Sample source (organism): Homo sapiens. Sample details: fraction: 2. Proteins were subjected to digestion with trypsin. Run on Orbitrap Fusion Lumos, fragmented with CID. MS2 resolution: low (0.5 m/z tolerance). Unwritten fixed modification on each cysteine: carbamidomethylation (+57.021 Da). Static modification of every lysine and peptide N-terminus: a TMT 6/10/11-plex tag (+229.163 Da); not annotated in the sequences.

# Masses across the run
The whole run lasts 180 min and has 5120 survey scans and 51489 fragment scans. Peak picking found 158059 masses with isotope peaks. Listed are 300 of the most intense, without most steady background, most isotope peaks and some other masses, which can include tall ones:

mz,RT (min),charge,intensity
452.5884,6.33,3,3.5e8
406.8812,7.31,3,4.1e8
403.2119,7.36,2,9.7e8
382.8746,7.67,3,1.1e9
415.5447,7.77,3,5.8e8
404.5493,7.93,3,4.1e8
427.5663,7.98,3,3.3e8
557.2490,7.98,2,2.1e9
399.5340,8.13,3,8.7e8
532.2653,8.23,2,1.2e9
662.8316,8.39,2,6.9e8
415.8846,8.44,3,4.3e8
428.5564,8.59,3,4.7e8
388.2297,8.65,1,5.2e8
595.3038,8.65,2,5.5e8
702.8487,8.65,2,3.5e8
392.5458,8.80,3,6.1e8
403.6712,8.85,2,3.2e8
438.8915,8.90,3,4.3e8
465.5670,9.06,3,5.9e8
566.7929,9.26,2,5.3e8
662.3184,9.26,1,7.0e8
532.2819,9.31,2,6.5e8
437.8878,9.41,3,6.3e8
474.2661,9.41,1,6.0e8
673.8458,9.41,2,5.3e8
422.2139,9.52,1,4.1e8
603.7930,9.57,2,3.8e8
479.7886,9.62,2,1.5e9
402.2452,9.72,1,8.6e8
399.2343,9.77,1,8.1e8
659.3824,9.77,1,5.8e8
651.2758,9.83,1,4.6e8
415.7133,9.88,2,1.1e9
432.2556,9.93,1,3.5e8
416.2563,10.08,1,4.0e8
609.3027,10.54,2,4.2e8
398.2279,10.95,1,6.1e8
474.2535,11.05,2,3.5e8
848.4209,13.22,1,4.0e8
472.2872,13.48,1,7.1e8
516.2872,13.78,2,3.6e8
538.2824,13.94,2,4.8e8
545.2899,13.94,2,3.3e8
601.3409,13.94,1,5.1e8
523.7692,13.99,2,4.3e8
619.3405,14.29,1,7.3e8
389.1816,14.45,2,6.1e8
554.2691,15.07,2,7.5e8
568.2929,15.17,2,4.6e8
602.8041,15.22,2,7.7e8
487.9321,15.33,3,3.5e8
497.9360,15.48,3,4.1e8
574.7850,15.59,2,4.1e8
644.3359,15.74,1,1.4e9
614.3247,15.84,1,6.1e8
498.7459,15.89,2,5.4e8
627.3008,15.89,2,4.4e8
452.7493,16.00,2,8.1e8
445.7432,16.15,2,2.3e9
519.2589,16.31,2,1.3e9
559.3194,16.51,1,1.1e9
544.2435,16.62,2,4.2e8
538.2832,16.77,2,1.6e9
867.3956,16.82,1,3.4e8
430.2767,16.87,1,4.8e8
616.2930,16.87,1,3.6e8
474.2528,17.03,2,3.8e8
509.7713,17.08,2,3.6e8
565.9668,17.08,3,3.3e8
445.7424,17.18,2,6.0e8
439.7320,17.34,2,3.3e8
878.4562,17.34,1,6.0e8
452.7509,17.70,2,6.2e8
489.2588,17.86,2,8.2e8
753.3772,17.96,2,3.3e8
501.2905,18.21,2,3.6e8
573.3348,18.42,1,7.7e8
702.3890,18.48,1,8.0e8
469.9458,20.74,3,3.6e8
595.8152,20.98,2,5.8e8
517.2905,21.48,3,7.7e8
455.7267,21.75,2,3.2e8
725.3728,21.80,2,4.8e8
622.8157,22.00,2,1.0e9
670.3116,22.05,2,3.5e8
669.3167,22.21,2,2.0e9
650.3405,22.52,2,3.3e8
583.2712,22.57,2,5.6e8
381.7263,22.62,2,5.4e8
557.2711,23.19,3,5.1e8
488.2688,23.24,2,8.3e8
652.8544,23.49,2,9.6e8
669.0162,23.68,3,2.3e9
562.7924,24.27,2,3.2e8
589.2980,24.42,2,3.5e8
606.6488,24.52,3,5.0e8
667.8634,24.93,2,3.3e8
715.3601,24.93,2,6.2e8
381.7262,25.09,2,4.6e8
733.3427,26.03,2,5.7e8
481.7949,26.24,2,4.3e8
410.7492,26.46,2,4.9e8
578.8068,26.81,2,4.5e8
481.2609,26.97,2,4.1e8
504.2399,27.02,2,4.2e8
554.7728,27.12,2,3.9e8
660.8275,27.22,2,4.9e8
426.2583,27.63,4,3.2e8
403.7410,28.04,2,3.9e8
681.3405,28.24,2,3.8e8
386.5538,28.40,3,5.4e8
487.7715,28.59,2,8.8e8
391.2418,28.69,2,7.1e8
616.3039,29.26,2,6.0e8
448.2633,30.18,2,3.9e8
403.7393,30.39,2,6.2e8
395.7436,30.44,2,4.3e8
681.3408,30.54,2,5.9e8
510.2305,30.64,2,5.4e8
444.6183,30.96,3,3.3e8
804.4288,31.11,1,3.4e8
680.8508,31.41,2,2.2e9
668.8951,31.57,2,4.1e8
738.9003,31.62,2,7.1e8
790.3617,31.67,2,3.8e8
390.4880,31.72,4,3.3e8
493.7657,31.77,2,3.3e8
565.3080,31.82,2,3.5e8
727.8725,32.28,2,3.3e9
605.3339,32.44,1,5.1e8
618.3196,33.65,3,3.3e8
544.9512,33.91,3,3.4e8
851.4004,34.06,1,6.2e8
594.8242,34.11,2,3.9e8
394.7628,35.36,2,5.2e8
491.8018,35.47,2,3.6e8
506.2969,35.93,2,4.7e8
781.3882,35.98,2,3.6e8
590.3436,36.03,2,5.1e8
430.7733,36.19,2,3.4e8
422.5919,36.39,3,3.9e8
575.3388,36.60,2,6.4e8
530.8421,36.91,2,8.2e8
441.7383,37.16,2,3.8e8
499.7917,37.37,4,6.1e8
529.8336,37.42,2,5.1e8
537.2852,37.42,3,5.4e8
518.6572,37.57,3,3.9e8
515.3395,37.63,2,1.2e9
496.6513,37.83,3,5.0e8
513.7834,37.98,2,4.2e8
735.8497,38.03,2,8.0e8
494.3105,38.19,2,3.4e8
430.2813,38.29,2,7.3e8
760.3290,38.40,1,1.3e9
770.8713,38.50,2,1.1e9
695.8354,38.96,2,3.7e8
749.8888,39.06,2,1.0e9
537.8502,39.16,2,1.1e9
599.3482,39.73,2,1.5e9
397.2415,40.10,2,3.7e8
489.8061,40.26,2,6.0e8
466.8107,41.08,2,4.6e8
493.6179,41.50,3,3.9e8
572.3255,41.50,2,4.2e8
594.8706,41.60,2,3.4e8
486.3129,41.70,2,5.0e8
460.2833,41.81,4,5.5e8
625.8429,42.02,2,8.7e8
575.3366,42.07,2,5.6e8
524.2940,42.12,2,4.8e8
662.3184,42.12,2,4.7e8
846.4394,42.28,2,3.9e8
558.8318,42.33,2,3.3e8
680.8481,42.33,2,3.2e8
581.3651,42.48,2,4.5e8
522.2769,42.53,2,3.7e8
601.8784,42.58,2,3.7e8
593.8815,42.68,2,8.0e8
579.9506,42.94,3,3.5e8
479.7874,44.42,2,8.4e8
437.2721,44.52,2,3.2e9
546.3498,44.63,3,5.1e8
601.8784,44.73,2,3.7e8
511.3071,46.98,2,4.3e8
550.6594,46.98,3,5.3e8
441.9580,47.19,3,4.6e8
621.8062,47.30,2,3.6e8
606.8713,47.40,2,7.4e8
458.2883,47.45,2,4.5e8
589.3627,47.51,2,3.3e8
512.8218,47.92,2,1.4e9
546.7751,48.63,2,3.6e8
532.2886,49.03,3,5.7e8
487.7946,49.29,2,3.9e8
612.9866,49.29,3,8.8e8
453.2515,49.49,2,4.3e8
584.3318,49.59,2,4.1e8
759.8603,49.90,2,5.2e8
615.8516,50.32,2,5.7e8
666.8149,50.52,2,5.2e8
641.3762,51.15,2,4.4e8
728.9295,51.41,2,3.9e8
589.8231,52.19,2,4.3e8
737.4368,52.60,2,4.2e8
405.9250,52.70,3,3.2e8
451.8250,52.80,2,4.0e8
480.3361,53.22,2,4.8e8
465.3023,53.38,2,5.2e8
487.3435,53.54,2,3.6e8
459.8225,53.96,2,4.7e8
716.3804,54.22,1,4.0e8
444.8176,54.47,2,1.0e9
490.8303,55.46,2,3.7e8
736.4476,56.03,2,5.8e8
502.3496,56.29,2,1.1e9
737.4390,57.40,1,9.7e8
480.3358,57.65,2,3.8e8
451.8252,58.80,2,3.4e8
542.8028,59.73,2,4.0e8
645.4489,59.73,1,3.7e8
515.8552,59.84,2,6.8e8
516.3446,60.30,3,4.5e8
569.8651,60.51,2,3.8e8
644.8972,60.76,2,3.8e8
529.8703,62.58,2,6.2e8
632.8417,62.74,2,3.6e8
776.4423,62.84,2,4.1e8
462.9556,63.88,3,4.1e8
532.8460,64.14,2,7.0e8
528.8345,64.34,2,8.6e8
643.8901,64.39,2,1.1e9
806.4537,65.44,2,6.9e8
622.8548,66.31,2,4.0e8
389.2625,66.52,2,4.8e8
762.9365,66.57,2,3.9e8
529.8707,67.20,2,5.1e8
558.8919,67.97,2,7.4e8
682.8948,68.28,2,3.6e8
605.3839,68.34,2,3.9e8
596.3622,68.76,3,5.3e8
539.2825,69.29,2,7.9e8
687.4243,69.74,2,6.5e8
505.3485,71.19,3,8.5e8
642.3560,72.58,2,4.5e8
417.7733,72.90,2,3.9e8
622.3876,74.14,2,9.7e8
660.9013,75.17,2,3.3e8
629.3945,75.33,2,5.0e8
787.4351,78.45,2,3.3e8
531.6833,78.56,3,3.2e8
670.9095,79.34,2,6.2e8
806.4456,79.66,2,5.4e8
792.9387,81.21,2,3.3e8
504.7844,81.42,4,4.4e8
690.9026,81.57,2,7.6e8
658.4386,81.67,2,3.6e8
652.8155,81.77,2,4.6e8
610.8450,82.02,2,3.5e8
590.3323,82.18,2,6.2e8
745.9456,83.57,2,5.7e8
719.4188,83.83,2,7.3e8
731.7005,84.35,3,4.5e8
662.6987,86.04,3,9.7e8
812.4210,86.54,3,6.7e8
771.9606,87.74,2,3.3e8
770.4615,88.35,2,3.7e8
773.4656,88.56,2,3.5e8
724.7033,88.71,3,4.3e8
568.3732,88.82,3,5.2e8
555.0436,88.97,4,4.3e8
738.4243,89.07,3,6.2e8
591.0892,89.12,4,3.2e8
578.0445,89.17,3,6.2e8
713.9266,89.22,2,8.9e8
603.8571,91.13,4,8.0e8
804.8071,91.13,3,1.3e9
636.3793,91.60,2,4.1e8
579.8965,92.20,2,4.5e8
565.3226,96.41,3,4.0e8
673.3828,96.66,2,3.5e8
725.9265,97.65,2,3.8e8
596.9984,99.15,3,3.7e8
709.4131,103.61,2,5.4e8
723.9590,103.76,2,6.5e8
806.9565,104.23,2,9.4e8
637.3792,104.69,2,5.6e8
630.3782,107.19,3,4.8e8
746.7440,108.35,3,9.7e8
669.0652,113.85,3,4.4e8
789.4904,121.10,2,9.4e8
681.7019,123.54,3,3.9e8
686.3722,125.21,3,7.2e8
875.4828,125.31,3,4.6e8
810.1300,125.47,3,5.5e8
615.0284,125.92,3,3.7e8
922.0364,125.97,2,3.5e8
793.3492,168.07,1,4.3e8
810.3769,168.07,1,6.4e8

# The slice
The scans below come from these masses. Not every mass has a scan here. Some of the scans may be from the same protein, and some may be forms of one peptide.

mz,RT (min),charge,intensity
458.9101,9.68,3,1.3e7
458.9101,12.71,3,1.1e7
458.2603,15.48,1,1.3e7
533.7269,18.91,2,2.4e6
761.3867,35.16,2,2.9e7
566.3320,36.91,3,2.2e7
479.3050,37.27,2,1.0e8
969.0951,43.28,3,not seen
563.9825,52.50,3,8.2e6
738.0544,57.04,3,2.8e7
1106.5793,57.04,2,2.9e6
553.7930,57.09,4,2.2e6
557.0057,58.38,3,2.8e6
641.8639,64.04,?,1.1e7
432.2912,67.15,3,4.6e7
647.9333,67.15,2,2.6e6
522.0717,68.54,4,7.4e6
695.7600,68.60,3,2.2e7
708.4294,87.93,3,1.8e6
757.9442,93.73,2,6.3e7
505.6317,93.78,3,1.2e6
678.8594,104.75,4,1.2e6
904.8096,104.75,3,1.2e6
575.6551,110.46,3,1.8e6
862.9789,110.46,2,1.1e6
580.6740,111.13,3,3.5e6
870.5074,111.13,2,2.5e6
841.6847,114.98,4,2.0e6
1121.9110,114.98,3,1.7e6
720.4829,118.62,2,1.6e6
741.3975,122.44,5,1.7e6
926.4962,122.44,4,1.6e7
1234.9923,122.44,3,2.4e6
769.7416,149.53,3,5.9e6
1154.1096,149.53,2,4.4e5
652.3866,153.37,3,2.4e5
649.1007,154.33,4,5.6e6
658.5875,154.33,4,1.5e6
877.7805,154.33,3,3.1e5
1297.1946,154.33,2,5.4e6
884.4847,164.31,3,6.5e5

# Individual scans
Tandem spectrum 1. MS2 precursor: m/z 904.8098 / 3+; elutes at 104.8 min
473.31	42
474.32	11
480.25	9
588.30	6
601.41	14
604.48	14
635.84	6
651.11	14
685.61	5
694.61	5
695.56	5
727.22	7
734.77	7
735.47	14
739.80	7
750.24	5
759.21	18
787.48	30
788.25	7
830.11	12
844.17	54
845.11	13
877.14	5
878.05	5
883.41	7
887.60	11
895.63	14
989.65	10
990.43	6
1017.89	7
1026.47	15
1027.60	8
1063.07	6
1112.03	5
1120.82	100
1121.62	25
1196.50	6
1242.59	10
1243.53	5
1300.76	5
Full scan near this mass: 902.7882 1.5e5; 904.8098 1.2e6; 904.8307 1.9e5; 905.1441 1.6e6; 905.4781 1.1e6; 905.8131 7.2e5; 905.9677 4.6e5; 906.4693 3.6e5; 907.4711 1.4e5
Explained peaks:
  473.31 y2
  474.32 y2 isotope
  480.25 b5++
  588.30 y3
  601.41 b7++
  651.11 b8++
  694.61 b9++
  735.47 y4
  759.21 b10++
  787.48 b11++
  844.17 b12++
  895.63 y5
  989.65 b14++
  1026.47 y6
  1027.60 y6 isotope
  1063.07 b15++
  1120.82 b16++
  1196.50 y8
  1300.76 b8
Peptide matches:
- KAGEDLEVSEGLMCFDPK (near certain, 99%)
Protein: Activating signal cointegrator 1 complex subunit 3 (ASCC3, Q8N3C0)

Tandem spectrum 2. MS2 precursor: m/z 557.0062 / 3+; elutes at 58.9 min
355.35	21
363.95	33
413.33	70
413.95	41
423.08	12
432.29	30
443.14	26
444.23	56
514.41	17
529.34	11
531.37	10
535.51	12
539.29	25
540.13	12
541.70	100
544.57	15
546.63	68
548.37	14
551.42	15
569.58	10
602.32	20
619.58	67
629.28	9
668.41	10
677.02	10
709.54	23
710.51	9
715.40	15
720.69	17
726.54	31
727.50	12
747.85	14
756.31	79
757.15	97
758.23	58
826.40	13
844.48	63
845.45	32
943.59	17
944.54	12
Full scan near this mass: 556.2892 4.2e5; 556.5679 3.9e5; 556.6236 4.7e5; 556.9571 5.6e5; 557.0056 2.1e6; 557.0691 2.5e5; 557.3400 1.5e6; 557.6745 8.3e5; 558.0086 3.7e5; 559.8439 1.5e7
Explained peaks:
  363.95 y4++
  413.33 y5++
  423.08 b6++
  432.29 b2
  514.41 y2-H2O
  531.37 b3
  569.58 b9++
  602.32 b4
  619.58 y9++
  677.02 y10++
  715.40 b5
  726.54 y4
  727.50 y4 isotope
  747.85 b10++
  844.48 b6
  845.45 b6 isotope
  943.59 b7
  944.54 b7 isotope
Peptide matches:
- SDVALEVPPKR (near certain, 99%)
Protein: Lymphoid-specific helicase (HELLS, Q9NRZ9)

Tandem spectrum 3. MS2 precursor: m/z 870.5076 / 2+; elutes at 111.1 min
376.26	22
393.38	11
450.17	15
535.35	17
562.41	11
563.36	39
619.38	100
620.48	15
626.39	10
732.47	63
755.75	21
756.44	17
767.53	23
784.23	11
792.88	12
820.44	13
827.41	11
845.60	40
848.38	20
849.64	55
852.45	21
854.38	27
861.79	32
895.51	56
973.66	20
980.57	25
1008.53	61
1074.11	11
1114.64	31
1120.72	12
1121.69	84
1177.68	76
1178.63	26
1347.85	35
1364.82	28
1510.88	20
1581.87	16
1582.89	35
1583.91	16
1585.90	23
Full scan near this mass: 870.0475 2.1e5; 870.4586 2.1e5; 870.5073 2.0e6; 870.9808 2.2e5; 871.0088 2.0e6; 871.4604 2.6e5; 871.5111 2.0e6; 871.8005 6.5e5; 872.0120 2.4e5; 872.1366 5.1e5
Explained peaks:
  376.26 y1
  393.38 b1
  450.17 b2
  535.35 a3
  562.41 y3
  563.36 b3
  619.38 y4
  732.47 y5
  767.53 b5
  845.60 y6
  861.79 parent-H2O++
  895.51 b6
  973.66 y7
  980.57 a7
  1008.53 b7
  1120.72 y8
  1121.69 b8
  1177.68 y9
  1347.85 y11
  1364.82 b11
Peptide matches:
- YGLGFQIIGGEK (near certain, 99%)
Protein: Tyrosine-protein phosphatase non-receptor type 13 (PTPN13, Q12923)

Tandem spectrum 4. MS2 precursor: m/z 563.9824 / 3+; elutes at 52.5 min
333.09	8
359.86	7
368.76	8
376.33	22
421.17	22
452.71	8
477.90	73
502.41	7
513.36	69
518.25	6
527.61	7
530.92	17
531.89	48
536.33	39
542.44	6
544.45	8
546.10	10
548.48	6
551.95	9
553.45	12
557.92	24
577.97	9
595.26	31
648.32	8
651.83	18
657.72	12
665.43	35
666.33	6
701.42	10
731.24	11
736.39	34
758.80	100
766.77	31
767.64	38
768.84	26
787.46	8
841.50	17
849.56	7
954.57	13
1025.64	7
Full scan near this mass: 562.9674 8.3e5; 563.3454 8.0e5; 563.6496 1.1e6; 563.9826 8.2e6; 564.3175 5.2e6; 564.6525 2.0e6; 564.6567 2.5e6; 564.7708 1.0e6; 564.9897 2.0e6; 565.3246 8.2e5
Explained peaks:
  368.76 y4++
  376.33 y1
  421.17 b5++
  477.90 b6++
  513.36 b7++
  518.25 y2-H2O
  536.33 y2
  577.97 b8++
  648.32 y3-NH3
  665.43 y3
  666.33 y3 isotope
  736.39 y4
  841.50 b5
  849.56 y5
  954.57 b6
  1025.64 b7
Peptide matches:
- QLQNQLAECK (near certain, 99%)
Protein: Ankycorbin (RAI14, Q9P0K7)

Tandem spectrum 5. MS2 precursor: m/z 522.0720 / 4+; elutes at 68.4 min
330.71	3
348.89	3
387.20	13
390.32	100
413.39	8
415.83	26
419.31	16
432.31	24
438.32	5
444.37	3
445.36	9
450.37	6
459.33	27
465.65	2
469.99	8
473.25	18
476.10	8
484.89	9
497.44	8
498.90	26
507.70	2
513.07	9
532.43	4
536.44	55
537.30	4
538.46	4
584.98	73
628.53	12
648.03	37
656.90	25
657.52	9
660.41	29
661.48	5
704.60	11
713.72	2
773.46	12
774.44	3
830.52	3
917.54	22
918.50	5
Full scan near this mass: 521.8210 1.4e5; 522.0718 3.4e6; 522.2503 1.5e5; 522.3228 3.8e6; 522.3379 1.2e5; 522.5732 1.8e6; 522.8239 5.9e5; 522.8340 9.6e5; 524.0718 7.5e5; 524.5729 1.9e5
Explained peaks:
  387.20 b5++
  390.32 y7+++
  415.83 y3++ or b6++
  419.31 y8+++
  444.37 y4++
  450.37 b7-H2O++
  459.33 b7++
  473.25 y2
  497.44 b3
  498.90 b8-H2O++
  507.70 b8++
  536.44 y6++
  584.98 y7++
  628.53 y8++ or b11++
  648.03 y9-H2O++
  656.90 y9++
  660.41 b4
  661.48 b4 isotope
  704.60 y10-H2O++
  713.72 y10++
  773.46 b5
  774.44 b5 isotope
  917.54 b7
  918.50 b7 isotope
Peptide matches:
- APVYLGSPPSGKPK (near certain, 99%)
Protein: Laminin subunit alpha-3 (LAMA3, Q16787)

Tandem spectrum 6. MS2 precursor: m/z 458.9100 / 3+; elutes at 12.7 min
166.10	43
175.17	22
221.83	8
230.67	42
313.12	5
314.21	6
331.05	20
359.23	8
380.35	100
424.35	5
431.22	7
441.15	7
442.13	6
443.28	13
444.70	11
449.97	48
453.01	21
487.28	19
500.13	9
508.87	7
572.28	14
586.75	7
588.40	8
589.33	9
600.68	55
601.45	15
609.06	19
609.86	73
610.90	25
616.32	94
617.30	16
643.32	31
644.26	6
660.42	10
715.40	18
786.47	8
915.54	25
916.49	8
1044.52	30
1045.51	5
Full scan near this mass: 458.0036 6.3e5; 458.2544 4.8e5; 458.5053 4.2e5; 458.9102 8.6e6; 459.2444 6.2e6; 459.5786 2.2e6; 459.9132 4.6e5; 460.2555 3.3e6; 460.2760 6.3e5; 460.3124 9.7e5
Explained peaks:
  166.10 y2++
  175.17 y1
  230.67 y3++
  314.21 y2-NH3
  331.05 y5++ or y2
  359.23 b1
  380.35 y6++
  443.28 y3-NH3
  444.70 y7++
  453.01 parent-H2O+++
  487.28 b2
  508.87 y8++
  572.28 y4-NH3
  588.40 a3
  589.33 y4
  600.68 b8++
  616.32 b3
  617.30 b3 isotope
  643.32 y5-NH3
  644.26 y5-NH3 isotope
  660.42 y5
  715.40 b4
  786.47 b5
  915.54 b6
  916.49 b6 isotope
  1044.52 b7
  1045.51 b7 isotope
Peptide matches:
- EQEVAEERR (near certain, 99%)
Protein: Mitotic interactor and substrate of PLK1 (MISP, Q8IVT2)

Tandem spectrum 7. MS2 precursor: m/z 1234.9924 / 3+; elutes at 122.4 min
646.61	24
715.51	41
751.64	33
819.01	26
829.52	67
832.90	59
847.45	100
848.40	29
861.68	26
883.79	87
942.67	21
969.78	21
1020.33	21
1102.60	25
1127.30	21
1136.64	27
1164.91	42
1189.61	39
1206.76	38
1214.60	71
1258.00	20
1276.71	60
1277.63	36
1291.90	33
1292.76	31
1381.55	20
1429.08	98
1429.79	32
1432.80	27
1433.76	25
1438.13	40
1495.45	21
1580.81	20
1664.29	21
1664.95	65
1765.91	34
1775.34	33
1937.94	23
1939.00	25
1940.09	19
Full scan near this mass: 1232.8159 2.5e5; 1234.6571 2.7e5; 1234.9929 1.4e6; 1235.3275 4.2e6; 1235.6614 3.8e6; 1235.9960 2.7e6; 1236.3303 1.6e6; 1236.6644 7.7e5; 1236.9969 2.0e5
Explained peaks:
  646.61 b7++
  715.51 y4
  751.64 b9++
  829.52 y6
  832.90 b10++
  847.45 b5
  848.40 b5 isotope
  883.79 b11++
  942.67 y7
  969.78 y17++
  1020.33 y18++
  1102.60 y8
  1127.30 b16-H2O++
  1164.91 b17++
  1189.61 y9
  1206.76 y21++
  1214.60 b18++
  1258.00 b19++
  1276.71 y10
  1277.63 y10 isotope
  1291.90 b7
  1292.76 b7 isotope
  1381.55 b21++
  1429.08 y23++
  1432.80 y12
  1433.76 y12 isotope
  1438.13 b22++
  1664.29 b27++
  1664.95 b10
  1765.91 b11
  1937.94 y17
  1939.00 y17 isotope
Peptide matches:
- NFQLDSKPLYTPSSSFGVSSCLGGPLEK (near certain, 99%)
Protein: Laminin subunit alpha-3 (LAMA3, Q16787)

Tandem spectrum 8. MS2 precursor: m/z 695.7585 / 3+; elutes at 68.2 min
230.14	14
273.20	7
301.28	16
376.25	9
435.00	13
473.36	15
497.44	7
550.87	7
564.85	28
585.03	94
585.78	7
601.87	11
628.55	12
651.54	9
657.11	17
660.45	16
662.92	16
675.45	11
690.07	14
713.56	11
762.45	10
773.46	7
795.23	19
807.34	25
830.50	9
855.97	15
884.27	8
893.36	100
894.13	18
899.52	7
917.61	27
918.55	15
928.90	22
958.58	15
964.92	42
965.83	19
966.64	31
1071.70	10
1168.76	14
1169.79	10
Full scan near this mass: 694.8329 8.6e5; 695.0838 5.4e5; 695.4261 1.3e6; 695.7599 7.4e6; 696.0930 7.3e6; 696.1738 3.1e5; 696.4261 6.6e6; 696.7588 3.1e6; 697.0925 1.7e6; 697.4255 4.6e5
The same neutral mass as scan 5, at another charge and at about the same time. Recurring here: that scan's b3, b4, b5, b7, y2, y7++, y9++ and y10++.
Explained peaks:
  273.20 a1
  301.28 b1
  376.25 y1
  473.36 y2
  497.44 b3
  585.03 y7++
  628.55 y8++ or b11++
  657.11 y9++
  660.45 b4
  690.07 parent-H2O+++
  713.56 y10++
  773.46 b5
  795.23 y11++
  807.34 b12++
  830.50 b6
  855.97 b13++
  884.27 y13-H2O++
  893.36 y13++
  899.52 b7-H2O
  917.61 b7
  918.55 b7 isotope
  1071.70 y6
  1168.76 y7
  1169.79 y7 isotope
Peptide matches:
- APVYLGSPPSGKPK (near certain, 99%)
Protein: Laminin subunit alpha-3 (LAMA3, Q16787)

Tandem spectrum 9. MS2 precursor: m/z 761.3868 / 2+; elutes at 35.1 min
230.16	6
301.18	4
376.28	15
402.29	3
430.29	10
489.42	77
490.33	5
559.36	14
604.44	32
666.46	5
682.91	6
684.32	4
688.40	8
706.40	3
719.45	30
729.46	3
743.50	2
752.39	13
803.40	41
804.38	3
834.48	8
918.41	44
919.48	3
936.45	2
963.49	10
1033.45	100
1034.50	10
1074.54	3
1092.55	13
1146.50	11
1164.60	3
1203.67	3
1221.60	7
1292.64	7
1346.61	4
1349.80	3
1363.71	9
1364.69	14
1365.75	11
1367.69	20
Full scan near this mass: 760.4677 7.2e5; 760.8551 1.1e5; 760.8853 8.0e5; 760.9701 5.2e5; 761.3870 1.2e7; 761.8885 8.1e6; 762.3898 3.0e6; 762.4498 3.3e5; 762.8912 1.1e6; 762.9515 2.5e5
Explained peaks:
  301.18 b1
  376.28 y1
  402.29 a2
  430.29 b2
  489.42 y2
  490.33 y2 isotope
  559.36 b3
  604.44 y3
  688.40 b4
  719.45 y4
  752.39 parent-H2O++
  803.40 b5
  804.38 b5 isotope
  834.48 y5
  918.41 b6
  919.48 b6 isotope
  963.49 y6
  1033.45 b7
  1034.50 b7 isotope
  1074.54 y7-H2O
  1092.55 y7
  1146.50 b8
  1203.67 y8-H2O
  1221.60 y8
Peptide matches:
- AEEEDDDIK (toss-up, 50%)
- AEEEDDDLK (toss-up, 50%)
Protein: Charged multivesicular body protein 4c (CHMP4C, Q96CF2) (or a close relative)

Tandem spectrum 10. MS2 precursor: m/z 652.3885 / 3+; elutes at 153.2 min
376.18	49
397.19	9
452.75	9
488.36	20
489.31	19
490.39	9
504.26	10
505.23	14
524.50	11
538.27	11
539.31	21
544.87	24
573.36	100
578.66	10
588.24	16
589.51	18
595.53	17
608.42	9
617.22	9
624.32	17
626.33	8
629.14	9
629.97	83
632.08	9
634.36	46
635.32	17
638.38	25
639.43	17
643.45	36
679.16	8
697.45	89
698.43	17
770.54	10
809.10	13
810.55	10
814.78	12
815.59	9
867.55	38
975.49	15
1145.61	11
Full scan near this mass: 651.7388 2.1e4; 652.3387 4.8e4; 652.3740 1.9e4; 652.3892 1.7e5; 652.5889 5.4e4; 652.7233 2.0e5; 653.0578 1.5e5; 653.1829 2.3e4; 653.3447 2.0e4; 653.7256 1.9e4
Explained peaks:
  544.87 b8++
  573.36 b9++
  589.51 b3
  629.97 b10++
  697.45 y6
  698.43 y6 isotope
  770.54 b13++
  810.55 y7
  867.55 y8
  975.49 b7
  1145.61 b9
Peptide matches:
- VLFADEALGLPLAQLR (very likely, 90%)
Protein: Protein phosphatase 1 regulatory subunit 3F (PPP1R3F, Q6ZSY5)

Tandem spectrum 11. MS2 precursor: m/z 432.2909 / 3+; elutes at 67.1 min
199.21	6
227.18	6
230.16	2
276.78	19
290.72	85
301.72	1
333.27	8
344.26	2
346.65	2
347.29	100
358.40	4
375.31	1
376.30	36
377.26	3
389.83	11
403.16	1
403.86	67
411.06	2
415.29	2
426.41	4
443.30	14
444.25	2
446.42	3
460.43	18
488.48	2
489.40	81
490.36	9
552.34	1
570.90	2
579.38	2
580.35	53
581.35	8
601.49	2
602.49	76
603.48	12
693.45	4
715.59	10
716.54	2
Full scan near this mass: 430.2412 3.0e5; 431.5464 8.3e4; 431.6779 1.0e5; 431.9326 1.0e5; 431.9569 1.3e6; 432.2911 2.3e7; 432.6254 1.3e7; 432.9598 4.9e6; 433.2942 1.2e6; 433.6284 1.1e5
Explained peaks:
  290.72 b3++
  344.26 b1
  347.29 b4++
  376.30 y1
  377.26 y1 isotope
  403.86 b5++
  443.30 b2
  444.25 b2 isotope
  460.43 b6++
  489.40 y2
  490.36 y2 isotope
  580.35 b3
  581.35 b3 isotope
  602.49 y3
  603.48 y3 isotope
  693.45 b4
  715.59 y4
  716.54 y4 isotope
Peptide matches:
- NVHILLK (near certain, 99%)
Protein: Laminin subunit alpha-3 (LAMA3, Q16787)

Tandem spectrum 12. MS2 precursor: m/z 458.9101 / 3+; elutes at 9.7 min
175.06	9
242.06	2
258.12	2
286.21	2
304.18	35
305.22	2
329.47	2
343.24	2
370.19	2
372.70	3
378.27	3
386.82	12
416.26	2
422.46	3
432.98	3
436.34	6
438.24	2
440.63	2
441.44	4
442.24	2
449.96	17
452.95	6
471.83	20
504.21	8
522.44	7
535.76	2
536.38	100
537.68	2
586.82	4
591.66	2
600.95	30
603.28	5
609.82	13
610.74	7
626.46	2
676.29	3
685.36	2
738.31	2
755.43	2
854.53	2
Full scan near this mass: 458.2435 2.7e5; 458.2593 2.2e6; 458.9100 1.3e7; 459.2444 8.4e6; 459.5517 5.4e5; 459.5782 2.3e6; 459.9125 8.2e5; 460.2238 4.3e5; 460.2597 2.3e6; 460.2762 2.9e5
Explained peaks:
  175.06 y1
  258.12 b2++
  304.18 y2
  386.82 b4++
  436.34 b5++
  471.83 b6++
  504.21 y4
  536.38 b7++
  600.95 b8++
  603.28 y5
Peptide matches:
- REQEVAEER (near certain, 99%)
Protein: Mitotic interactor and substrate of PLK1 (MISP, Q8IVT2)

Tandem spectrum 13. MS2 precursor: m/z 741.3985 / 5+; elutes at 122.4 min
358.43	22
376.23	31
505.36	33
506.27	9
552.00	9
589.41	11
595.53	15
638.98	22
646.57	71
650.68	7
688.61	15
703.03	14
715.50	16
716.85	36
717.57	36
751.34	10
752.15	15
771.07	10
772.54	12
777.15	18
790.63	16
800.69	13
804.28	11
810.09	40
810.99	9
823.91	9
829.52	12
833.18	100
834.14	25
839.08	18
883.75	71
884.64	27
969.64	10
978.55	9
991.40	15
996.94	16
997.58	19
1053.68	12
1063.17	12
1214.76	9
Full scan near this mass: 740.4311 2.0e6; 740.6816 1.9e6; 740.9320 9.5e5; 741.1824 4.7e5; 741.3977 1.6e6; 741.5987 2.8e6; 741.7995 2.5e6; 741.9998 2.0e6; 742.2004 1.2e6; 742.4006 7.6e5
Same neutral mass as scan 7, at another charge and at about the same time. The peaks in common include scan 7's b7++, b10++, b11++, y4, y6 and y17++.
Explained peaks:
  358.43 y4++ or y1-H2O
  376.23 y1
  505.36 y2
  506.27 y2 isotope
  552.00 y8++
  595.53 y9++
  638.98 y10++
  646.57 b7++
  688.61 y11++
  715.50 y4
  716.85 y12++
  772.54 y5
  790.63 y13++
  829.52 y6
  833.18 b10++
  883.75 b11++
  969.64 y17++
  991.40 y24+++
  1053.68 b15-H2O++
Peptide matches:
- NFQLDSKPLYTPSSSFGVSSCLGGPLEK (near certain, 99%)
Protein: Laminin subunit alpha-3 (LAMA3, Q16787)

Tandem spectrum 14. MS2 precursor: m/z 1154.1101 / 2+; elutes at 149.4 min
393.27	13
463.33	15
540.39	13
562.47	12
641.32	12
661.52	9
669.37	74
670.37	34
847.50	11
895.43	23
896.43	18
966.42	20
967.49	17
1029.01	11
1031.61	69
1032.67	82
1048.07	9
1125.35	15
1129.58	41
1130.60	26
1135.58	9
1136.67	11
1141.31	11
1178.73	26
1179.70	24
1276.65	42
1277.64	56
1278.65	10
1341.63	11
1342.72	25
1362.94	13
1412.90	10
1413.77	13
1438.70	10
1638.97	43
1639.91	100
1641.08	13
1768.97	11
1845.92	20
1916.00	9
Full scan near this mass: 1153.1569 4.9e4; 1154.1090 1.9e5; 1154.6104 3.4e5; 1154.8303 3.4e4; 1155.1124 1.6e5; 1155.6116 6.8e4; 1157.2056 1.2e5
Explained peaks:
  393.27 b1
  463.33 y2
  540.39 b2
  562.47 y3
  641.32 a3
  661.52 y4
  669.37 b3
  670.37 b3 isotope
  847.50 y5
  895.43 b5
  966.42 b6
  1031.61 y7
  1129.58 b7
  1130.60 b7 isotope
  1178.73 y8
  1179.70 y8 isotope
  1276.65 b8
  1341.63 y9
  1412.90 y10
  1638.97 y12
Peptide matches:
- YFEPEAYFPSWVVSK (near certain, 99%)
Protein: FERM domain-containing protein 6 (FRMD6, Q96NE9)

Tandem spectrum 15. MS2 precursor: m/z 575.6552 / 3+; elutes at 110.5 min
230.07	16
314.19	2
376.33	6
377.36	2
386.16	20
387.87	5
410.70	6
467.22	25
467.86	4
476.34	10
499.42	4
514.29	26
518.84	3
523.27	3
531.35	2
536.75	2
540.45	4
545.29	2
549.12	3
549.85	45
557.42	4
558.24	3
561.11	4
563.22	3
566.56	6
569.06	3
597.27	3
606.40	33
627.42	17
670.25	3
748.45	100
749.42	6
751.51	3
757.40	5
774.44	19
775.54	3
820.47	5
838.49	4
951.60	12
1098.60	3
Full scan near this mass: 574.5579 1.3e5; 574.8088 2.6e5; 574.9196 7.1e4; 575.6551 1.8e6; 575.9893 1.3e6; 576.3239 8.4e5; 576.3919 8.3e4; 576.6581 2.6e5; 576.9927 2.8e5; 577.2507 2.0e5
Explained peaks:
  230.07 y2
  314.19 y5++
  386.16 y3
  387.87 y6++
  410.70 b6-H2O++
  467.22 b7-H2O++
  476.34 b7++
  514.29 y4
  523.27 a3
  549.85 b8++
  606.40 b9++
  627.42 y5
  748.45 b11++
  751.51 b5
  757.40 y6-NH3
  774.44 y6
  775.54 y6 isotope
  820.47 b6-H2O
  838.49 b6
  951.60 b7
  1098.60 b8
Peptide matches:
- GYTSLSLFLQRPN (near certain, 99%)
Protein: Laminin subunit alpha-3 (LAMA3, Q16787)

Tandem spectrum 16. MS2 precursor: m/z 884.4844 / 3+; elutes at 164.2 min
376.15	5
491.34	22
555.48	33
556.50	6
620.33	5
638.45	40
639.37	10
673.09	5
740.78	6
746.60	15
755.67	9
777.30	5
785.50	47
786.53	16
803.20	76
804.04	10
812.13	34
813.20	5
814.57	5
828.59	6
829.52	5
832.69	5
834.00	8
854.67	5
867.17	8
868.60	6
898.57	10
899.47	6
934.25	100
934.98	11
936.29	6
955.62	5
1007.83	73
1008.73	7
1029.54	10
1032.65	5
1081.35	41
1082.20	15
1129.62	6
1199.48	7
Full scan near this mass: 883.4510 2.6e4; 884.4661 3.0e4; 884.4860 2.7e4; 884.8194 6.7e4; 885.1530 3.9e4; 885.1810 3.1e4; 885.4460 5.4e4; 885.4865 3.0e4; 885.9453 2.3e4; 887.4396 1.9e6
Explained peaks:
  491.34 y2
  555.48 b3
  556.50 b3 isotope
  620.33 y3-H2O
  638.45 y3
  639.37 y3 isotope
  746.60 b13-H2O++
  755.67 b13++
  785.50 y4
  786.53 y4 isotope
  803.20 b14-H2O++
  812.13 b14++
  868.60 b15-H2O++
  898.57 y5
  899.47 y5 isotope
  934.25 b16++
  1007.83 b17++
  1029.54 y6
  1081.35 b18++
  1129.62 b19-H2O++
Peptide matches:
- LLVPAN[Deamidated]GADPTETLMLFFDK (toss-up, 60%)
- other (toss-up, 40%)
Protein: Tumor necrosis factor receptor superfamily member 10A (TNFRSF10A, O00220), if the peptide is right

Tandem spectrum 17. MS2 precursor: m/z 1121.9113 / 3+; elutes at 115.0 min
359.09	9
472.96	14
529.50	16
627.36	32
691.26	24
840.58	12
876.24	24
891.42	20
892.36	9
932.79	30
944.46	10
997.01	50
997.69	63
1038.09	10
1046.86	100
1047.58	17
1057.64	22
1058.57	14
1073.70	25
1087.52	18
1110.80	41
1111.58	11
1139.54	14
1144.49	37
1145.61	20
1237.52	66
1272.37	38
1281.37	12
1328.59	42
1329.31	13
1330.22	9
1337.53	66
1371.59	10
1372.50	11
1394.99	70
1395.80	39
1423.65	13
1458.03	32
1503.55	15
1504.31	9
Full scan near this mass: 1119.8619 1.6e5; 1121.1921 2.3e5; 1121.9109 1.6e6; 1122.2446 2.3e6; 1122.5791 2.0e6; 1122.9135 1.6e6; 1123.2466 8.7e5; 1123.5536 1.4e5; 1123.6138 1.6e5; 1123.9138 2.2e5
Explained peaks:
  359.09 y3
  472.96 b6++
  529.50 b7++
  627.36 b9++
  691.26 y6
  840.58 b13++
  876.24 b14++
  891.42 y8
  892.36 y8 isotope
  932.79 b15++
  944.46 b6
  997.01 b16++
  1046.86 b17++
  1057.64 b7
  1058.57 b7 isotope
  1087.52 y10
  1110.80 b18++
  1139.54 b19++
  1144.49 y11
  1145.61 y11 isotope
  1237.52 b21++
  1337.53 b23++
  1371.59 y13
  1394.99 b24++
  1423.65 b25++
  1503.55 b26++
Peptide matches:
- NIHVNHIPVPVTEALEVQGPVSLN[Deamidated]GCPDQ (very likely, 95%)
Protein: Laminin subunit alpha-3 (LAMA3, Q16787)

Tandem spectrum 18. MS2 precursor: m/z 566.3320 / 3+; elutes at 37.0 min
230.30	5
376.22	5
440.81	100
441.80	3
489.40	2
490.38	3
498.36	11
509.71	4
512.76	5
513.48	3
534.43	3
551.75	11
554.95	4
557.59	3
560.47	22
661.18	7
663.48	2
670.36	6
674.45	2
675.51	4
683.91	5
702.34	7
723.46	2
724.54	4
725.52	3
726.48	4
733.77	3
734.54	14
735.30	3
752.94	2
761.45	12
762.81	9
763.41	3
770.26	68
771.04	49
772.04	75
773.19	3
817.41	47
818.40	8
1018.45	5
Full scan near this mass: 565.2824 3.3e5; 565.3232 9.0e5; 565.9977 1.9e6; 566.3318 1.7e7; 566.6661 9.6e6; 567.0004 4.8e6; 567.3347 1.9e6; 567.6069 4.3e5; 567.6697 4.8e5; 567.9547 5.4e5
Explained peaks:
  376.22 y1
  440.81 y3++
  498.36 y4++
  560.47 parent-H2O+++
  683.91 y7++
  702.34 b4
  817.41 b5
  818.40 b5 isotope
Peptide matches:
- TQNEDFKK (near certain, 99%)
Protein: Laminin subunit alpha-3 (LAMA3, Q16787)

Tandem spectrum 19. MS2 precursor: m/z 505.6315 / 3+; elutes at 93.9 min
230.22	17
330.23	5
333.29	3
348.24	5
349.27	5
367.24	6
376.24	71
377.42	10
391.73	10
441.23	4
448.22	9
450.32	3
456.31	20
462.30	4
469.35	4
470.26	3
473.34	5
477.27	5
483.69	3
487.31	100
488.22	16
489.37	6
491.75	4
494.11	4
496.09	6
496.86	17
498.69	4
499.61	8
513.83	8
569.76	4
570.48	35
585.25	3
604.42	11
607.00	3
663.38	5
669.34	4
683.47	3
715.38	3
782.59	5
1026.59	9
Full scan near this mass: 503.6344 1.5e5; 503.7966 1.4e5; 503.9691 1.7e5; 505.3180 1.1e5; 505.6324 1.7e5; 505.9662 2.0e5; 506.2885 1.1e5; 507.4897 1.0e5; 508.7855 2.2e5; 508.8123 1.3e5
Explained peaks:
  367.24 y4++
  376.24 y1
  377.42 y1 isotope
  391.73 b5++
  456.31 b6++
  499.61 parent-H2O+++
  513.83 b7++
  570.48 b8++
  604.42 y3
  669.34 b4
  782.59 b5
  1026.59 b7
Peptide matches:
- LPNDLEDLK (near certain, 99%)
Protein: Laminin subunit alpha-3 (LAMA3, Q16787)

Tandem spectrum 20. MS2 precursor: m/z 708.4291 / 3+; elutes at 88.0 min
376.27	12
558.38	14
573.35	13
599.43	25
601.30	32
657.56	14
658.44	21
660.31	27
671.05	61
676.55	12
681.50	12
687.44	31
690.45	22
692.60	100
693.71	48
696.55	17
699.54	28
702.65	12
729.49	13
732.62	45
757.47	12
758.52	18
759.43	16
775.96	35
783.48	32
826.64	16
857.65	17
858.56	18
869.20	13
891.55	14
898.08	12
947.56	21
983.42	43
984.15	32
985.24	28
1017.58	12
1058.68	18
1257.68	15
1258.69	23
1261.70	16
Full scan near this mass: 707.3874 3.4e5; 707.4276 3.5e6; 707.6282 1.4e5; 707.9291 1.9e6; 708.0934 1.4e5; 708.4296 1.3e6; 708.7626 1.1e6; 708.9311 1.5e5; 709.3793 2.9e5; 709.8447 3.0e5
Explained peaks:
  573.35 b3
  660.31 y6
  671.05 y10++
  702.65 parent-H2O+++
  732.62 b9++
  775.96 y12++
  783.48 b5
  826.64 y13++
  898.08 b12++
  1017.58 y7
Peptide matches:
- NQTPLPLIKPYAGPR (very likely, 90%)
Protein: Transcription initiation factor TFIID subunit 9B (TAF9B, Q9HBM6)

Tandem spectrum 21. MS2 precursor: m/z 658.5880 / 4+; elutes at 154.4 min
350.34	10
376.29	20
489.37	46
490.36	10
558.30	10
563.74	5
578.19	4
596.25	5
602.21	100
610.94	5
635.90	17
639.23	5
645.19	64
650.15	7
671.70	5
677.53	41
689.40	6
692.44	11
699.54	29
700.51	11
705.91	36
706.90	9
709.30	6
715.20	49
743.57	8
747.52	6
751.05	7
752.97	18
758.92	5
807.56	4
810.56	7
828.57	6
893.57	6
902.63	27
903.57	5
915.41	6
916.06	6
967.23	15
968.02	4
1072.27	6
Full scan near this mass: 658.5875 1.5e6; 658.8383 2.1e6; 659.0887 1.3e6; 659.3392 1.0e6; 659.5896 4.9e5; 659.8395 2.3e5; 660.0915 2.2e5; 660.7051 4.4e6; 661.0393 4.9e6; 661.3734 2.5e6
Explained peaks:
  350.34 y4++
  376.29 y1
  489.37 y2
  490.36 y2 isotope
  558.30 b3
  689.40 b4
  692.44 y9-H2O++
  699.54 y4
  700.51 y4 isotope
  751.05 y10++
  807.56 y11++
  810.56 y5-H2O
  828.57 y5
  893.57 b13-H2O++
  902.63 b13++
  915.41 y13++
  967.23 b14++
Peptide matches:
- NVDMLSELVQEYDEPILK + a calcium ion in place of two protons (+37.947 Da) (site open) (very likely, 90%)
Protein: Nucleosome assembly protein 1-like 4 (NAP1L4, Q99733)

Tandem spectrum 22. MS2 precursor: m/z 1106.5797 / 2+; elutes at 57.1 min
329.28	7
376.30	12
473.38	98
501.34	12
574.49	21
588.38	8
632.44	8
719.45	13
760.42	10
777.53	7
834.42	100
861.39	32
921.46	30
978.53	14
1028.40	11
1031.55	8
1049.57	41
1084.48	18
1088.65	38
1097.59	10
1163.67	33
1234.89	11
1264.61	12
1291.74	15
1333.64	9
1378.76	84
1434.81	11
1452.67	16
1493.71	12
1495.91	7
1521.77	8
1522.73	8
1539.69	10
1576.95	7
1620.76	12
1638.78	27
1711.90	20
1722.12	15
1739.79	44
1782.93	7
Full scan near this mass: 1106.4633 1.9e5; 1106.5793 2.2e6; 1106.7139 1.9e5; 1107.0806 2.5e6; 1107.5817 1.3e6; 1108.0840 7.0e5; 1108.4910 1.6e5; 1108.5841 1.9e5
Explained peaks:
  329.28 b1
  376.30 y1
  473.38 y2 or a3
  501.34 b3
  574.49 y3
  588.38 b4
  719.45 b5
  760.42 y5
  834.42 b6
  861.39 y6
  921.46 b7
  978.53 b8
  1031.55 b9-H2O
  1049.57 b9 or y8
  1088.65 y9-H2O or b10-H2O
  1097.59 parent-H2O++
  1163.67 y10
  1234.89 y11
  1264.61 b12
  1291.74 y12
  1333.64 b13-H2O
  1378.76 y13
  1434.81 b14-H2O
  1452.67 b14
  1493.71 y14
  1521.77 b15-H2O
  1522.73 b15-NH3
  1539.69 b15
  1620.76 b16-H2O
  1638.78 b16
  1711.90 y16
  1739.79 b17
  1782.93 y17
Peptide matches:
- VTASMDSGAGGTSTSVTPK (near certain, 99%)
Protein: Laminin subunit alpha-3 (LAMA3, Q16787)

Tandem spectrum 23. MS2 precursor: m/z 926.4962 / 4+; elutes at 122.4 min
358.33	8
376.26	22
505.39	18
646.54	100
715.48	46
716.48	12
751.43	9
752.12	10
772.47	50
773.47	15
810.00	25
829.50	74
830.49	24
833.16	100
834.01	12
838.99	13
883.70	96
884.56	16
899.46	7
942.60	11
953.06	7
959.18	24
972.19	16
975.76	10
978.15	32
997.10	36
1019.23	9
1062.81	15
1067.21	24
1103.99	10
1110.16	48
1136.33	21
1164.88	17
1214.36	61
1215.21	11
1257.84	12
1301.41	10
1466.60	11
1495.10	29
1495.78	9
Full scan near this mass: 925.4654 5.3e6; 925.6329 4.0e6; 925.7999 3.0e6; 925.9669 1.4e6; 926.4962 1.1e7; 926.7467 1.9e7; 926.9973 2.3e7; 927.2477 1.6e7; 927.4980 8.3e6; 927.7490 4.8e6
The same neutral mass as scan 7, at another charge and at about the same time. The peaks in common include that scan's b10++, b11++, b17++, b18++, b19++, y4, y6 and y7.
Explained peaks:
  376.26 y1
  505.39 y2
  646.54 b7++
  715.48 y4
  716.48 y4 isotope
  751.43 b9++
  772.47 y5
  773.47 y5 isotope
  829.50 y6
  830.49 y6 isotope
  833.16 b10++
  883.70 b11++
  942.60 y7
  953.06 y23+++
  975.76 b13++
  1019.23 b14++
  1062.81 b15++
  1136.33 b16++
  1164.88 b17++
  1214.36 b18++
  1257.84 b19++
  1301.41 b20++
  1466.60 b23++
  1495.10 b24++
Peptide matches:
- NFQLDSKPLYTPSSSFGVSSCLGGPLEK (near certain, 99%)
Protein: Laminin subunit alpha-3 (LAMA3, Q16787)

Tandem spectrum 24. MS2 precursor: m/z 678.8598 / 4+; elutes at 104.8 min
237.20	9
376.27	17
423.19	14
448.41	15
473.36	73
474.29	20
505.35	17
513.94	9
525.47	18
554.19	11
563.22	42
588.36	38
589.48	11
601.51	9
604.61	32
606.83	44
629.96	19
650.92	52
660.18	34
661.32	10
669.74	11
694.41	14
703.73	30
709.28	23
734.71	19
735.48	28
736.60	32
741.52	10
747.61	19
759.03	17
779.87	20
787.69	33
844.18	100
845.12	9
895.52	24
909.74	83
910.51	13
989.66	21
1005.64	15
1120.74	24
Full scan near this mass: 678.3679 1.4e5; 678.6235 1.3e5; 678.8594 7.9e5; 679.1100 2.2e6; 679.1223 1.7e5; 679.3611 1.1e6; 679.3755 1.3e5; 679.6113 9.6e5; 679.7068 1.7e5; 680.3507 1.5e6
The same neutral mass as scan 1, at another charge and at about the same time. Recurring here: that scan's b11++, b12++, b14++, b16++, y2, y3, y4 and y5.
Explained peaks:
  237.20 y2++
  376.27 y1
  448.41 y5++
  473.36 y2
  474.29 y2 isotope
  513.94 y6++
  588.36 y3
  589.48 y3 isotope
  601.51 b7++
  650.92 b8++
  694.41 b9++
  735.48 y4
  759.03 b10++
  787.69 b11++
  844.18 b12++
  895.52 y5
  909.74 b13++
  989.66 b14++
  1120.74 b16++
Peptide matches:
- KAGEDLEVSEGLMCFDPK (near certain, 99%)
Protein: Activating signal cointegrator 1 complex subunit 3 (ASCC3, Q8N3C0)

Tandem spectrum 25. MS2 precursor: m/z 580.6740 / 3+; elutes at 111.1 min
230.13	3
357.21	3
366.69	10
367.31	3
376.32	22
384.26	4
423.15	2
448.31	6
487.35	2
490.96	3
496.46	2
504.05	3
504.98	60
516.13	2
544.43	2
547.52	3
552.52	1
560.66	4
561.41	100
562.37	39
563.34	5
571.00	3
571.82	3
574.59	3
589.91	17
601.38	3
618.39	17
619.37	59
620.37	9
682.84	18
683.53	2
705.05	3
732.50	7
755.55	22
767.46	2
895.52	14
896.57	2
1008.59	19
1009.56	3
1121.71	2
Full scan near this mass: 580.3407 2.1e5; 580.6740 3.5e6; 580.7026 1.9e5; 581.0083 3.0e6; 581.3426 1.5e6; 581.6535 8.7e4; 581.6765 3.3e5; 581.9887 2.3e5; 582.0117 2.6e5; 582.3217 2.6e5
The same neutral mass as scan 3, in a different charge state and at about the same time. The peaks in common include that scan's b5, b6, b7, b8, y1, y3, y4 and y5.
Explained peaks:
  366.69 y5++
  376.32 y1
  384.26 b5++
  423.15 y6++
  448.31 b6++
  504.98 b7++
  562.37 y3
  601.38 y4-H2O
  618.39 b10++
  619.37 y4
  682.84 b11++
  732.50 y5
  767.46 b5
  895.52 b6
  896.57 b6 isotope
  1008.59 b7
  1009.56 b7 isotope
  1121.71 b8
Peptide matches:
- YGLGFQIIGGEK (near certain, 99%)
Protein: Tyrosine-protein phosphatase non-receptor type 13 (PTPN13, Q12923)

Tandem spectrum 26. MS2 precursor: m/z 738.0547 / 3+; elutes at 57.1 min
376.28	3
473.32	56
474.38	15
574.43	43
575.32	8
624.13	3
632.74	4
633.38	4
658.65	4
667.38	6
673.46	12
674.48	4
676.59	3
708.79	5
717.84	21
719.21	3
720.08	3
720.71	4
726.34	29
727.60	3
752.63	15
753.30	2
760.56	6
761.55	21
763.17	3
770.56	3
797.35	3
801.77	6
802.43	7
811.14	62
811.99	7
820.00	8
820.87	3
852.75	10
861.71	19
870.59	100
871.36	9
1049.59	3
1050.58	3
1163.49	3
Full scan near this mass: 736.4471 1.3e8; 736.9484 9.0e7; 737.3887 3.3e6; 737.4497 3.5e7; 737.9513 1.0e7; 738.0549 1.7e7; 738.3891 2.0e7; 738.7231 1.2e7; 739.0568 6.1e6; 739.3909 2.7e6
The same neutral mass as scan 22, at another charge and at about the same time. The peaks in common include scan 22's y1, y3 and y5.
Explained peaks:
  376.28 y1
  473.32 y2
  474.38 y2 isotope
  574.43 y3
  575.32 y3 isotope
  667.38 b13-H2O++
  673.46 y4
  674.48 y4 isotope
  676.59 b13++
  717.84 b14-H2O++
  760.56 y5
  761.55 b15-H2O++
  770.56 b15++
  811.14 b16-H2O++
  820.00 b16++
  861.71 y6 or b17-H2O++
  870.59 b17++
  1163.49 b11
Peptide matches:
- VTASMDSGAGGTSTSVTPK (near certain, 99%)
Protein: Laminin subunit alpha-3 (LAMA3, Q16787)

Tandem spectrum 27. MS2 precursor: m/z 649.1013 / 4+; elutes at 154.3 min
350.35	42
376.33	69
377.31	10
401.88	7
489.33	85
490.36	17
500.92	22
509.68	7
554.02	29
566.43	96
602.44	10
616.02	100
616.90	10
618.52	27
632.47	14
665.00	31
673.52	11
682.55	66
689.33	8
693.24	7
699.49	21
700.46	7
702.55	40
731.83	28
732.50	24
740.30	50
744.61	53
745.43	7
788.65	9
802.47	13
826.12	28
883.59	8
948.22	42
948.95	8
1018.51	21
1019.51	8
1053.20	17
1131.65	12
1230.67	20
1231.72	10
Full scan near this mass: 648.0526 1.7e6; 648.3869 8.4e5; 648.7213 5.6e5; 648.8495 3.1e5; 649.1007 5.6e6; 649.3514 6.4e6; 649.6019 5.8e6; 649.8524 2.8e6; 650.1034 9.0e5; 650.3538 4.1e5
Compared with scan 21, the neutral mass is about 37.95 Da lighter. The peaks in common include that scan's b4, y1, y2, y4 and y4++. Shifted by that mass, divided by the ion's charge: that scan's b13++ to 883.59, b14++ to 948.22, y10++ to 731.83, y11++ to 788.65.
Explained peaks:
  350.35 y4++
  376.33 y1
  377.31 y1 isotope
  401.88 b5++
  489.33 y2
  490.36 y2 isotope
  509.68 b7++
  554.02 y7++
  566.43 b8++
  602.44 y3
  616.02 b9++
  618.52 y8++
  673.52 y9-H2O++
  682.55 y9++
  689.33 b4
  699.49 y4
  700.46 y4 isotope
  731.83 y10++
  744.61 b11++
  788.65 y11++
  802.47 b5
  826.12 b12++
  883.59 b13++
  948.22 b14++
  1018.51 b7 or y15++
  1053.20 b16++
  1131.65 b8
  1230.67 b9
  1231.72 b9 isotope
Peptide matches:
- NVDMLSELVQEYDEPILK (near certain, 99%)
Protein: Nucleosome assembly protein 1-like 4 (NAP1L4, Q99733)

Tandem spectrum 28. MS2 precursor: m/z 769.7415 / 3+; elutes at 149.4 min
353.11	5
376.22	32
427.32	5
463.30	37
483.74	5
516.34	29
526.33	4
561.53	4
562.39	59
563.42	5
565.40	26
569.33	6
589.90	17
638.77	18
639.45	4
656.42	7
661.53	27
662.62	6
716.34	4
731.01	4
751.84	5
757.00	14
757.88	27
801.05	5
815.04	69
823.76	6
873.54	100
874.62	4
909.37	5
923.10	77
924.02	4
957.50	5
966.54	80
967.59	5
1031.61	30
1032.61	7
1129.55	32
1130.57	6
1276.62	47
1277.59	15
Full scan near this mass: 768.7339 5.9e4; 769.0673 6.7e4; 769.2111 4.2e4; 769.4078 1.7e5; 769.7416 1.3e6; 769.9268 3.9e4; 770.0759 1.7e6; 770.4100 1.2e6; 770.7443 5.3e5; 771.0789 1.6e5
Same neutral mass as scan 14, at another charge and at about the same time. The peaks in common include scan 14's b7, b8, y2, y3, y4 and y7.
Explained peaks:
  376.22 y1
  463.30 y2
  483.74 b6++
  516.34 y7++
  562.39 y3
  563.42 y3 isotope
  565.40 b7++
  589.90 y8++
  638.77 b8++
  661.53 y4
  662.62 y4 isotope
  731.01 b10++
  815.04 b11-H2O++
  873.54 b12++
  923.10 b13++
  957.50 b14-H2O++
  966.54 b14++ or b6
  1031.61 y7
  1032.61 y7 isotope
  1129.55 b7
  1130.57 b7 isotope
  1276.62 b8
  1277.59 b8 isotope
Peptide matches:
- YFEPEAYFPSWVVSK (near certain, 99%)
Protein: FERM domain-containing protein 6 (FRMD6, Q96NE9)

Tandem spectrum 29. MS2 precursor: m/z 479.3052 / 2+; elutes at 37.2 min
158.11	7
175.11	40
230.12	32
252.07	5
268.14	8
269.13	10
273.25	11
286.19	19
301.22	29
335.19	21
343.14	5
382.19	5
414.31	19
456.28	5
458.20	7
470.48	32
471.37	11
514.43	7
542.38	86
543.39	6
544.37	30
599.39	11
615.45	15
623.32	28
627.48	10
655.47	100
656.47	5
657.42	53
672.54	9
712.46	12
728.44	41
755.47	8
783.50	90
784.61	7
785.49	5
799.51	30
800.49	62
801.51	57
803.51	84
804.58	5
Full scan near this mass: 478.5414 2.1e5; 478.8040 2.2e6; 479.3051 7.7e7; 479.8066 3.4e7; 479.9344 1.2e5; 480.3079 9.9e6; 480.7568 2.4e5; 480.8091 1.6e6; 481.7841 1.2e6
Explained peaks:
  158.11 y1-NH3
  175.11 y1
  273.25 a1
  286.19 y2-NH3
  301.22 b1
  414.31 b2
  470.48 parent-H2O++
  471.37 b3
  514.43 a4
  542.38 b4
  543.39 b4 isotope
  544.37 y5
  627.48 a5
  655.47 b5
  656.47 b5 isotope
  657.42 y6
  755.47 a6
  783.50 b6
  784.61 b6 isotope
Peptide matches:
- ALGAIQR (near certain, 99%)
Protein: Laminin subunit alpha-3 (LAMA3, Q16787)

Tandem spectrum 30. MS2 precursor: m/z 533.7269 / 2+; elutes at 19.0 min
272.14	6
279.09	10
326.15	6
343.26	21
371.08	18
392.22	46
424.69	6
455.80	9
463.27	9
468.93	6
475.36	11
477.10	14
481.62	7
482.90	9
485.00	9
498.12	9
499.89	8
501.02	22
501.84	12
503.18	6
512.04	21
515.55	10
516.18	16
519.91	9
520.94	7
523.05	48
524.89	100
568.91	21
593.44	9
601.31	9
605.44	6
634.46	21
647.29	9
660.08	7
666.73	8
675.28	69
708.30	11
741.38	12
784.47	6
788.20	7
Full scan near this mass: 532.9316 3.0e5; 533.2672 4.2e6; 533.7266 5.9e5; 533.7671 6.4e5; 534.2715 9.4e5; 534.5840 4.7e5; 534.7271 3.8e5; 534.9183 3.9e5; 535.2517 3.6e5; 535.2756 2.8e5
Explained peaks: nothing assigned
Peptide matches: unassigned

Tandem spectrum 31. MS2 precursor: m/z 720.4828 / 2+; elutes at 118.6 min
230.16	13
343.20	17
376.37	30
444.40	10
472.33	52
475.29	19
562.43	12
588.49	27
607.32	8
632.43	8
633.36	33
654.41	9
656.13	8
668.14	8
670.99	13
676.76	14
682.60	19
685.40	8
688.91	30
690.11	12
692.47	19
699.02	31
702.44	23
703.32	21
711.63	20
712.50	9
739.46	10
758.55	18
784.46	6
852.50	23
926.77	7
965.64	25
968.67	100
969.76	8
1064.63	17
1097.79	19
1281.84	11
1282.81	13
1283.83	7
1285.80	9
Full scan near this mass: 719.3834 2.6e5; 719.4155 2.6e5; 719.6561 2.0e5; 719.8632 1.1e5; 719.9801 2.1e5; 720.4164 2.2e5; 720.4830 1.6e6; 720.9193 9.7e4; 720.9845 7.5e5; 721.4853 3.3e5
Explained peaks:
  343.20 b1
  376.37 y1
  444.40 a2
  472.33 b2
  475.29 y2
  588.49 y3
  654.41 a4
  682.60 b4
  711.63 parent-H2O++
  739.46 b5
  758.55 y5
  852.50 b6
  965.64 b7
  968.67 y7
  969.76 y7 isotope
  1064.63 b8
  1097.79 y8
Peptide matches:
- LEPLGIIVK (near certain, 99%)
Protein: Activating signal cointegrator 1 complex subunit 3 (ASCC3, Q8N3C0)

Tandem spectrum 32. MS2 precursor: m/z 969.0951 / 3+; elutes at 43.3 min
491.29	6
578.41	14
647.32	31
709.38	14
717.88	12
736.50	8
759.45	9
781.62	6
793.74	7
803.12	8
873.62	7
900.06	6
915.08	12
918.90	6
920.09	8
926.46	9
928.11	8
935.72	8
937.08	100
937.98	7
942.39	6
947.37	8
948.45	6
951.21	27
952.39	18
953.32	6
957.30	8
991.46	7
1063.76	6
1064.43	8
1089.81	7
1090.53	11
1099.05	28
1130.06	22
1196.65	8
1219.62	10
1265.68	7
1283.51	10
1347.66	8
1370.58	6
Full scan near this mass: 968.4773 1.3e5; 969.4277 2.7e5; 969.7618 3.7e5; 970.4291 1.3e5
Explained peaks:
  578.41 y3
  647.32 b4
  709.38 y4
  717.88 b11++
  736.50 y11++
  759.45 b12-H2O++
  991.46 b7
  1064.43 y7-NH3
  1090.53 b8
  1099.05 b18++
  1130.06 y18++
  1196.65 y8
  1219.62 b9
  1283.51 y9
  1347.66 b10
  1370.58 y10
Peptide matches:
- DSSQPSCVEQSTSSDENEMSDK (near certain, 99%)
Protein: Tyrosine-protein phosphatase non-receptor type 13 (PTPN13, Q12923)

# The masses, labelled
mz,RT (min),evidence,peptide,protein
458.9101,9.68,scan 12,REQEVAEER,MISP
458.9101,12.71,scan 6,EQEVAEERR,MISP
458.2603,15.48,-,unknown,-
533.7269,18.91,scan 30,unknown,-
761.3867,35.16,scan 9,AEEEDDDIK (I or L uncertain),CHMP4C (or a close relative)
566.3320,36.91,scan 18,TQNEDFKK,LAMA3
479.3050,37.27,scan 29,ALGAIQR,LAMA3
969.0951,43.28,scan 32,DSSQPSCVEQSTSSDENEMSDK,PTPN13
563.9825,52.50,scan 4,QLQNQLAECK,RAI14
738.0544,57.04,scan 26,VTASMDSGAGGTSTSVTPK,LAMA3
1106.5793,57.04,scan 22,VTASMDSGAGGTSTSVTPK,LAMA3
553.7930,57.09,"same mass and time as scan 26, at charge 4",VTASMDSGAGGTSTSVTPK,LAMA3
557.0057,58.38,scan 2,SDVALEVPPKR,HELLS
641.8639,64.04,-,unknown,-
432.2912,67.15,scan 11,NVHILLK,LAMA3
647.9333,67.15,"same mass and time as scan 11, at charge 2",NVHILLK,LAMA3
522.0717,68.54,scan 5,APVYLGSPPSGKPK,LAMA3
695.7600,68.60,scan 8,APVYLGSPPSGKPK,LAMA3
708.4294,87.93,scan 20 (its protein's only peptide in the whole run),NQTPLPLIKPYAGPR,TAF9B (rests on one peptide)
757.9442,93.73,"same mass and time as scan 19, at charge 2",LPNDLEDLK,LAMA3
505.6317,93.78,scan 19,LPNDLEDLK,LAMA3
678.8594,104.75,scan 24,KAGEDLEVSEGLMCFDPK,ASCC3
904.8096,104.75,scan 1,KAGEDLEVSEGLMCFDPK,ASCC3
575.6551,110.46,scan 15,GYTSLSLFLQRPN,LAMA3
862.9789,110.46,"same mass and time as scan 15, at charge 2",GYTSLSLFLQRPN,LAMA3
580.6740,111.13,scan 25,YGLGFQIIGGEK,PTPN13
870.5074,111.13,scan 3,YGLGFQIIGGEK,PTPN13
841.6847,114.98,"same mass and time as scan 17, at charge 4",NIHVNHIPVPVTEALEVQGPVSLN[Deamidated]GCPDQ,LAMA3
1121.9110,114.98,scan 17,NIHVNHIPVPVTEALEVQGPVSLN[Deamidated]GCPDQ,LAMA3
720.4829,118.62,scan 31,LEPLGIIVK,ASCC3
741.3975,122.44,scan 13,NFQLDSKPLYTPSSSFGVSSCLGGPLEK,LAMA3
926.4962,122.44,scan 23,NFQLDSKPLYTPSSSFGVSSCLGGPLEK,LAMA3
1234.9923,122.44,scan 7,NFQLDSKPLYTPSSSFGVSSCLGGPLEK,LAMA3
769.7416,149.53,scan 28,YFEPEAYFPSWVVSK,FRMD6
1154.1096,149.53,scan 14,YFEPEAYFPSWVVSK,FRMD6
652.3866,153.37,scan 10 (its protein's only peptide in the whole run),VLFADEALGLPLAQLR,PPP1R3F (rests on one peptide)
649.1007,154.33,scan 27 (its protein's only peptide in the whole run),NVDMLSELVQEYDEPILK,NAP1L4 (rests on one peptide)
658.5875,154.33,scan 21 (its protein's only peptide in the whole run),"NVDMLSELVQEYDEPILK plus a calcium ion in place of two protons (+37.947 Da), site not determined",NAP1L4 (rests on one peptide)
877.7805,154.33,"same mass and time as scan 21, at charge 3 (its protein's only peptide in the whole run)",NVDMLSELVQEYDEPILK + a calcium ion in place of two protons (+37.947 Da) (site open),NAP1L4 (rests on one peptide)
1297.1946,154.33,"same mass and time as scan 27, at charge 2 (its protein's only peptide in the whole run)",NVDMLSELVQEYDEPILK,NAP1L4 (rests on one peptide)
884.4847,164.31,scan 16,LLVPAN[Deamidated]GADPTETLMLFFDK (uncertain),"TNFRSF10A, if the peptide is right"

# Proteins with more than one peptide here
- Scans 1, 24 and 31: 2 peptides of Activating signal cointegrator 1 complex subunit 3 (ASCC3, Q8N3C0). These scans cover residues 353-370 and 554-562 of its 2202 residues.
- Scans 3, 25 and 32: 2 peptides of Tyrosine-protein phosphatase non-receptor type 13 (PTPN13, Q12923). These scans cover residues 1102-1113 and 1617-1638 of its 2485 residues.
- Scans 5, 7, 8, 11, 13, 15, 17, 18, 19, 22, 23, 26 and 29: 9 peptides of Laminin subunit alpha-3 (LAMA3, Q16787). These scans cover residues 1943-1949, 2062-2068, 2323-2330, 2403-2424, 3104-3117, 3130-3157, 3215-3233 and 3305-3333 of its 3333 residues.
- Scans 6 and 12: 2 peptides of Mitotic interactor and substrate of PLK1 (MISP, Q8IVT2). These scans cover residues 557-566 of its 679 residues.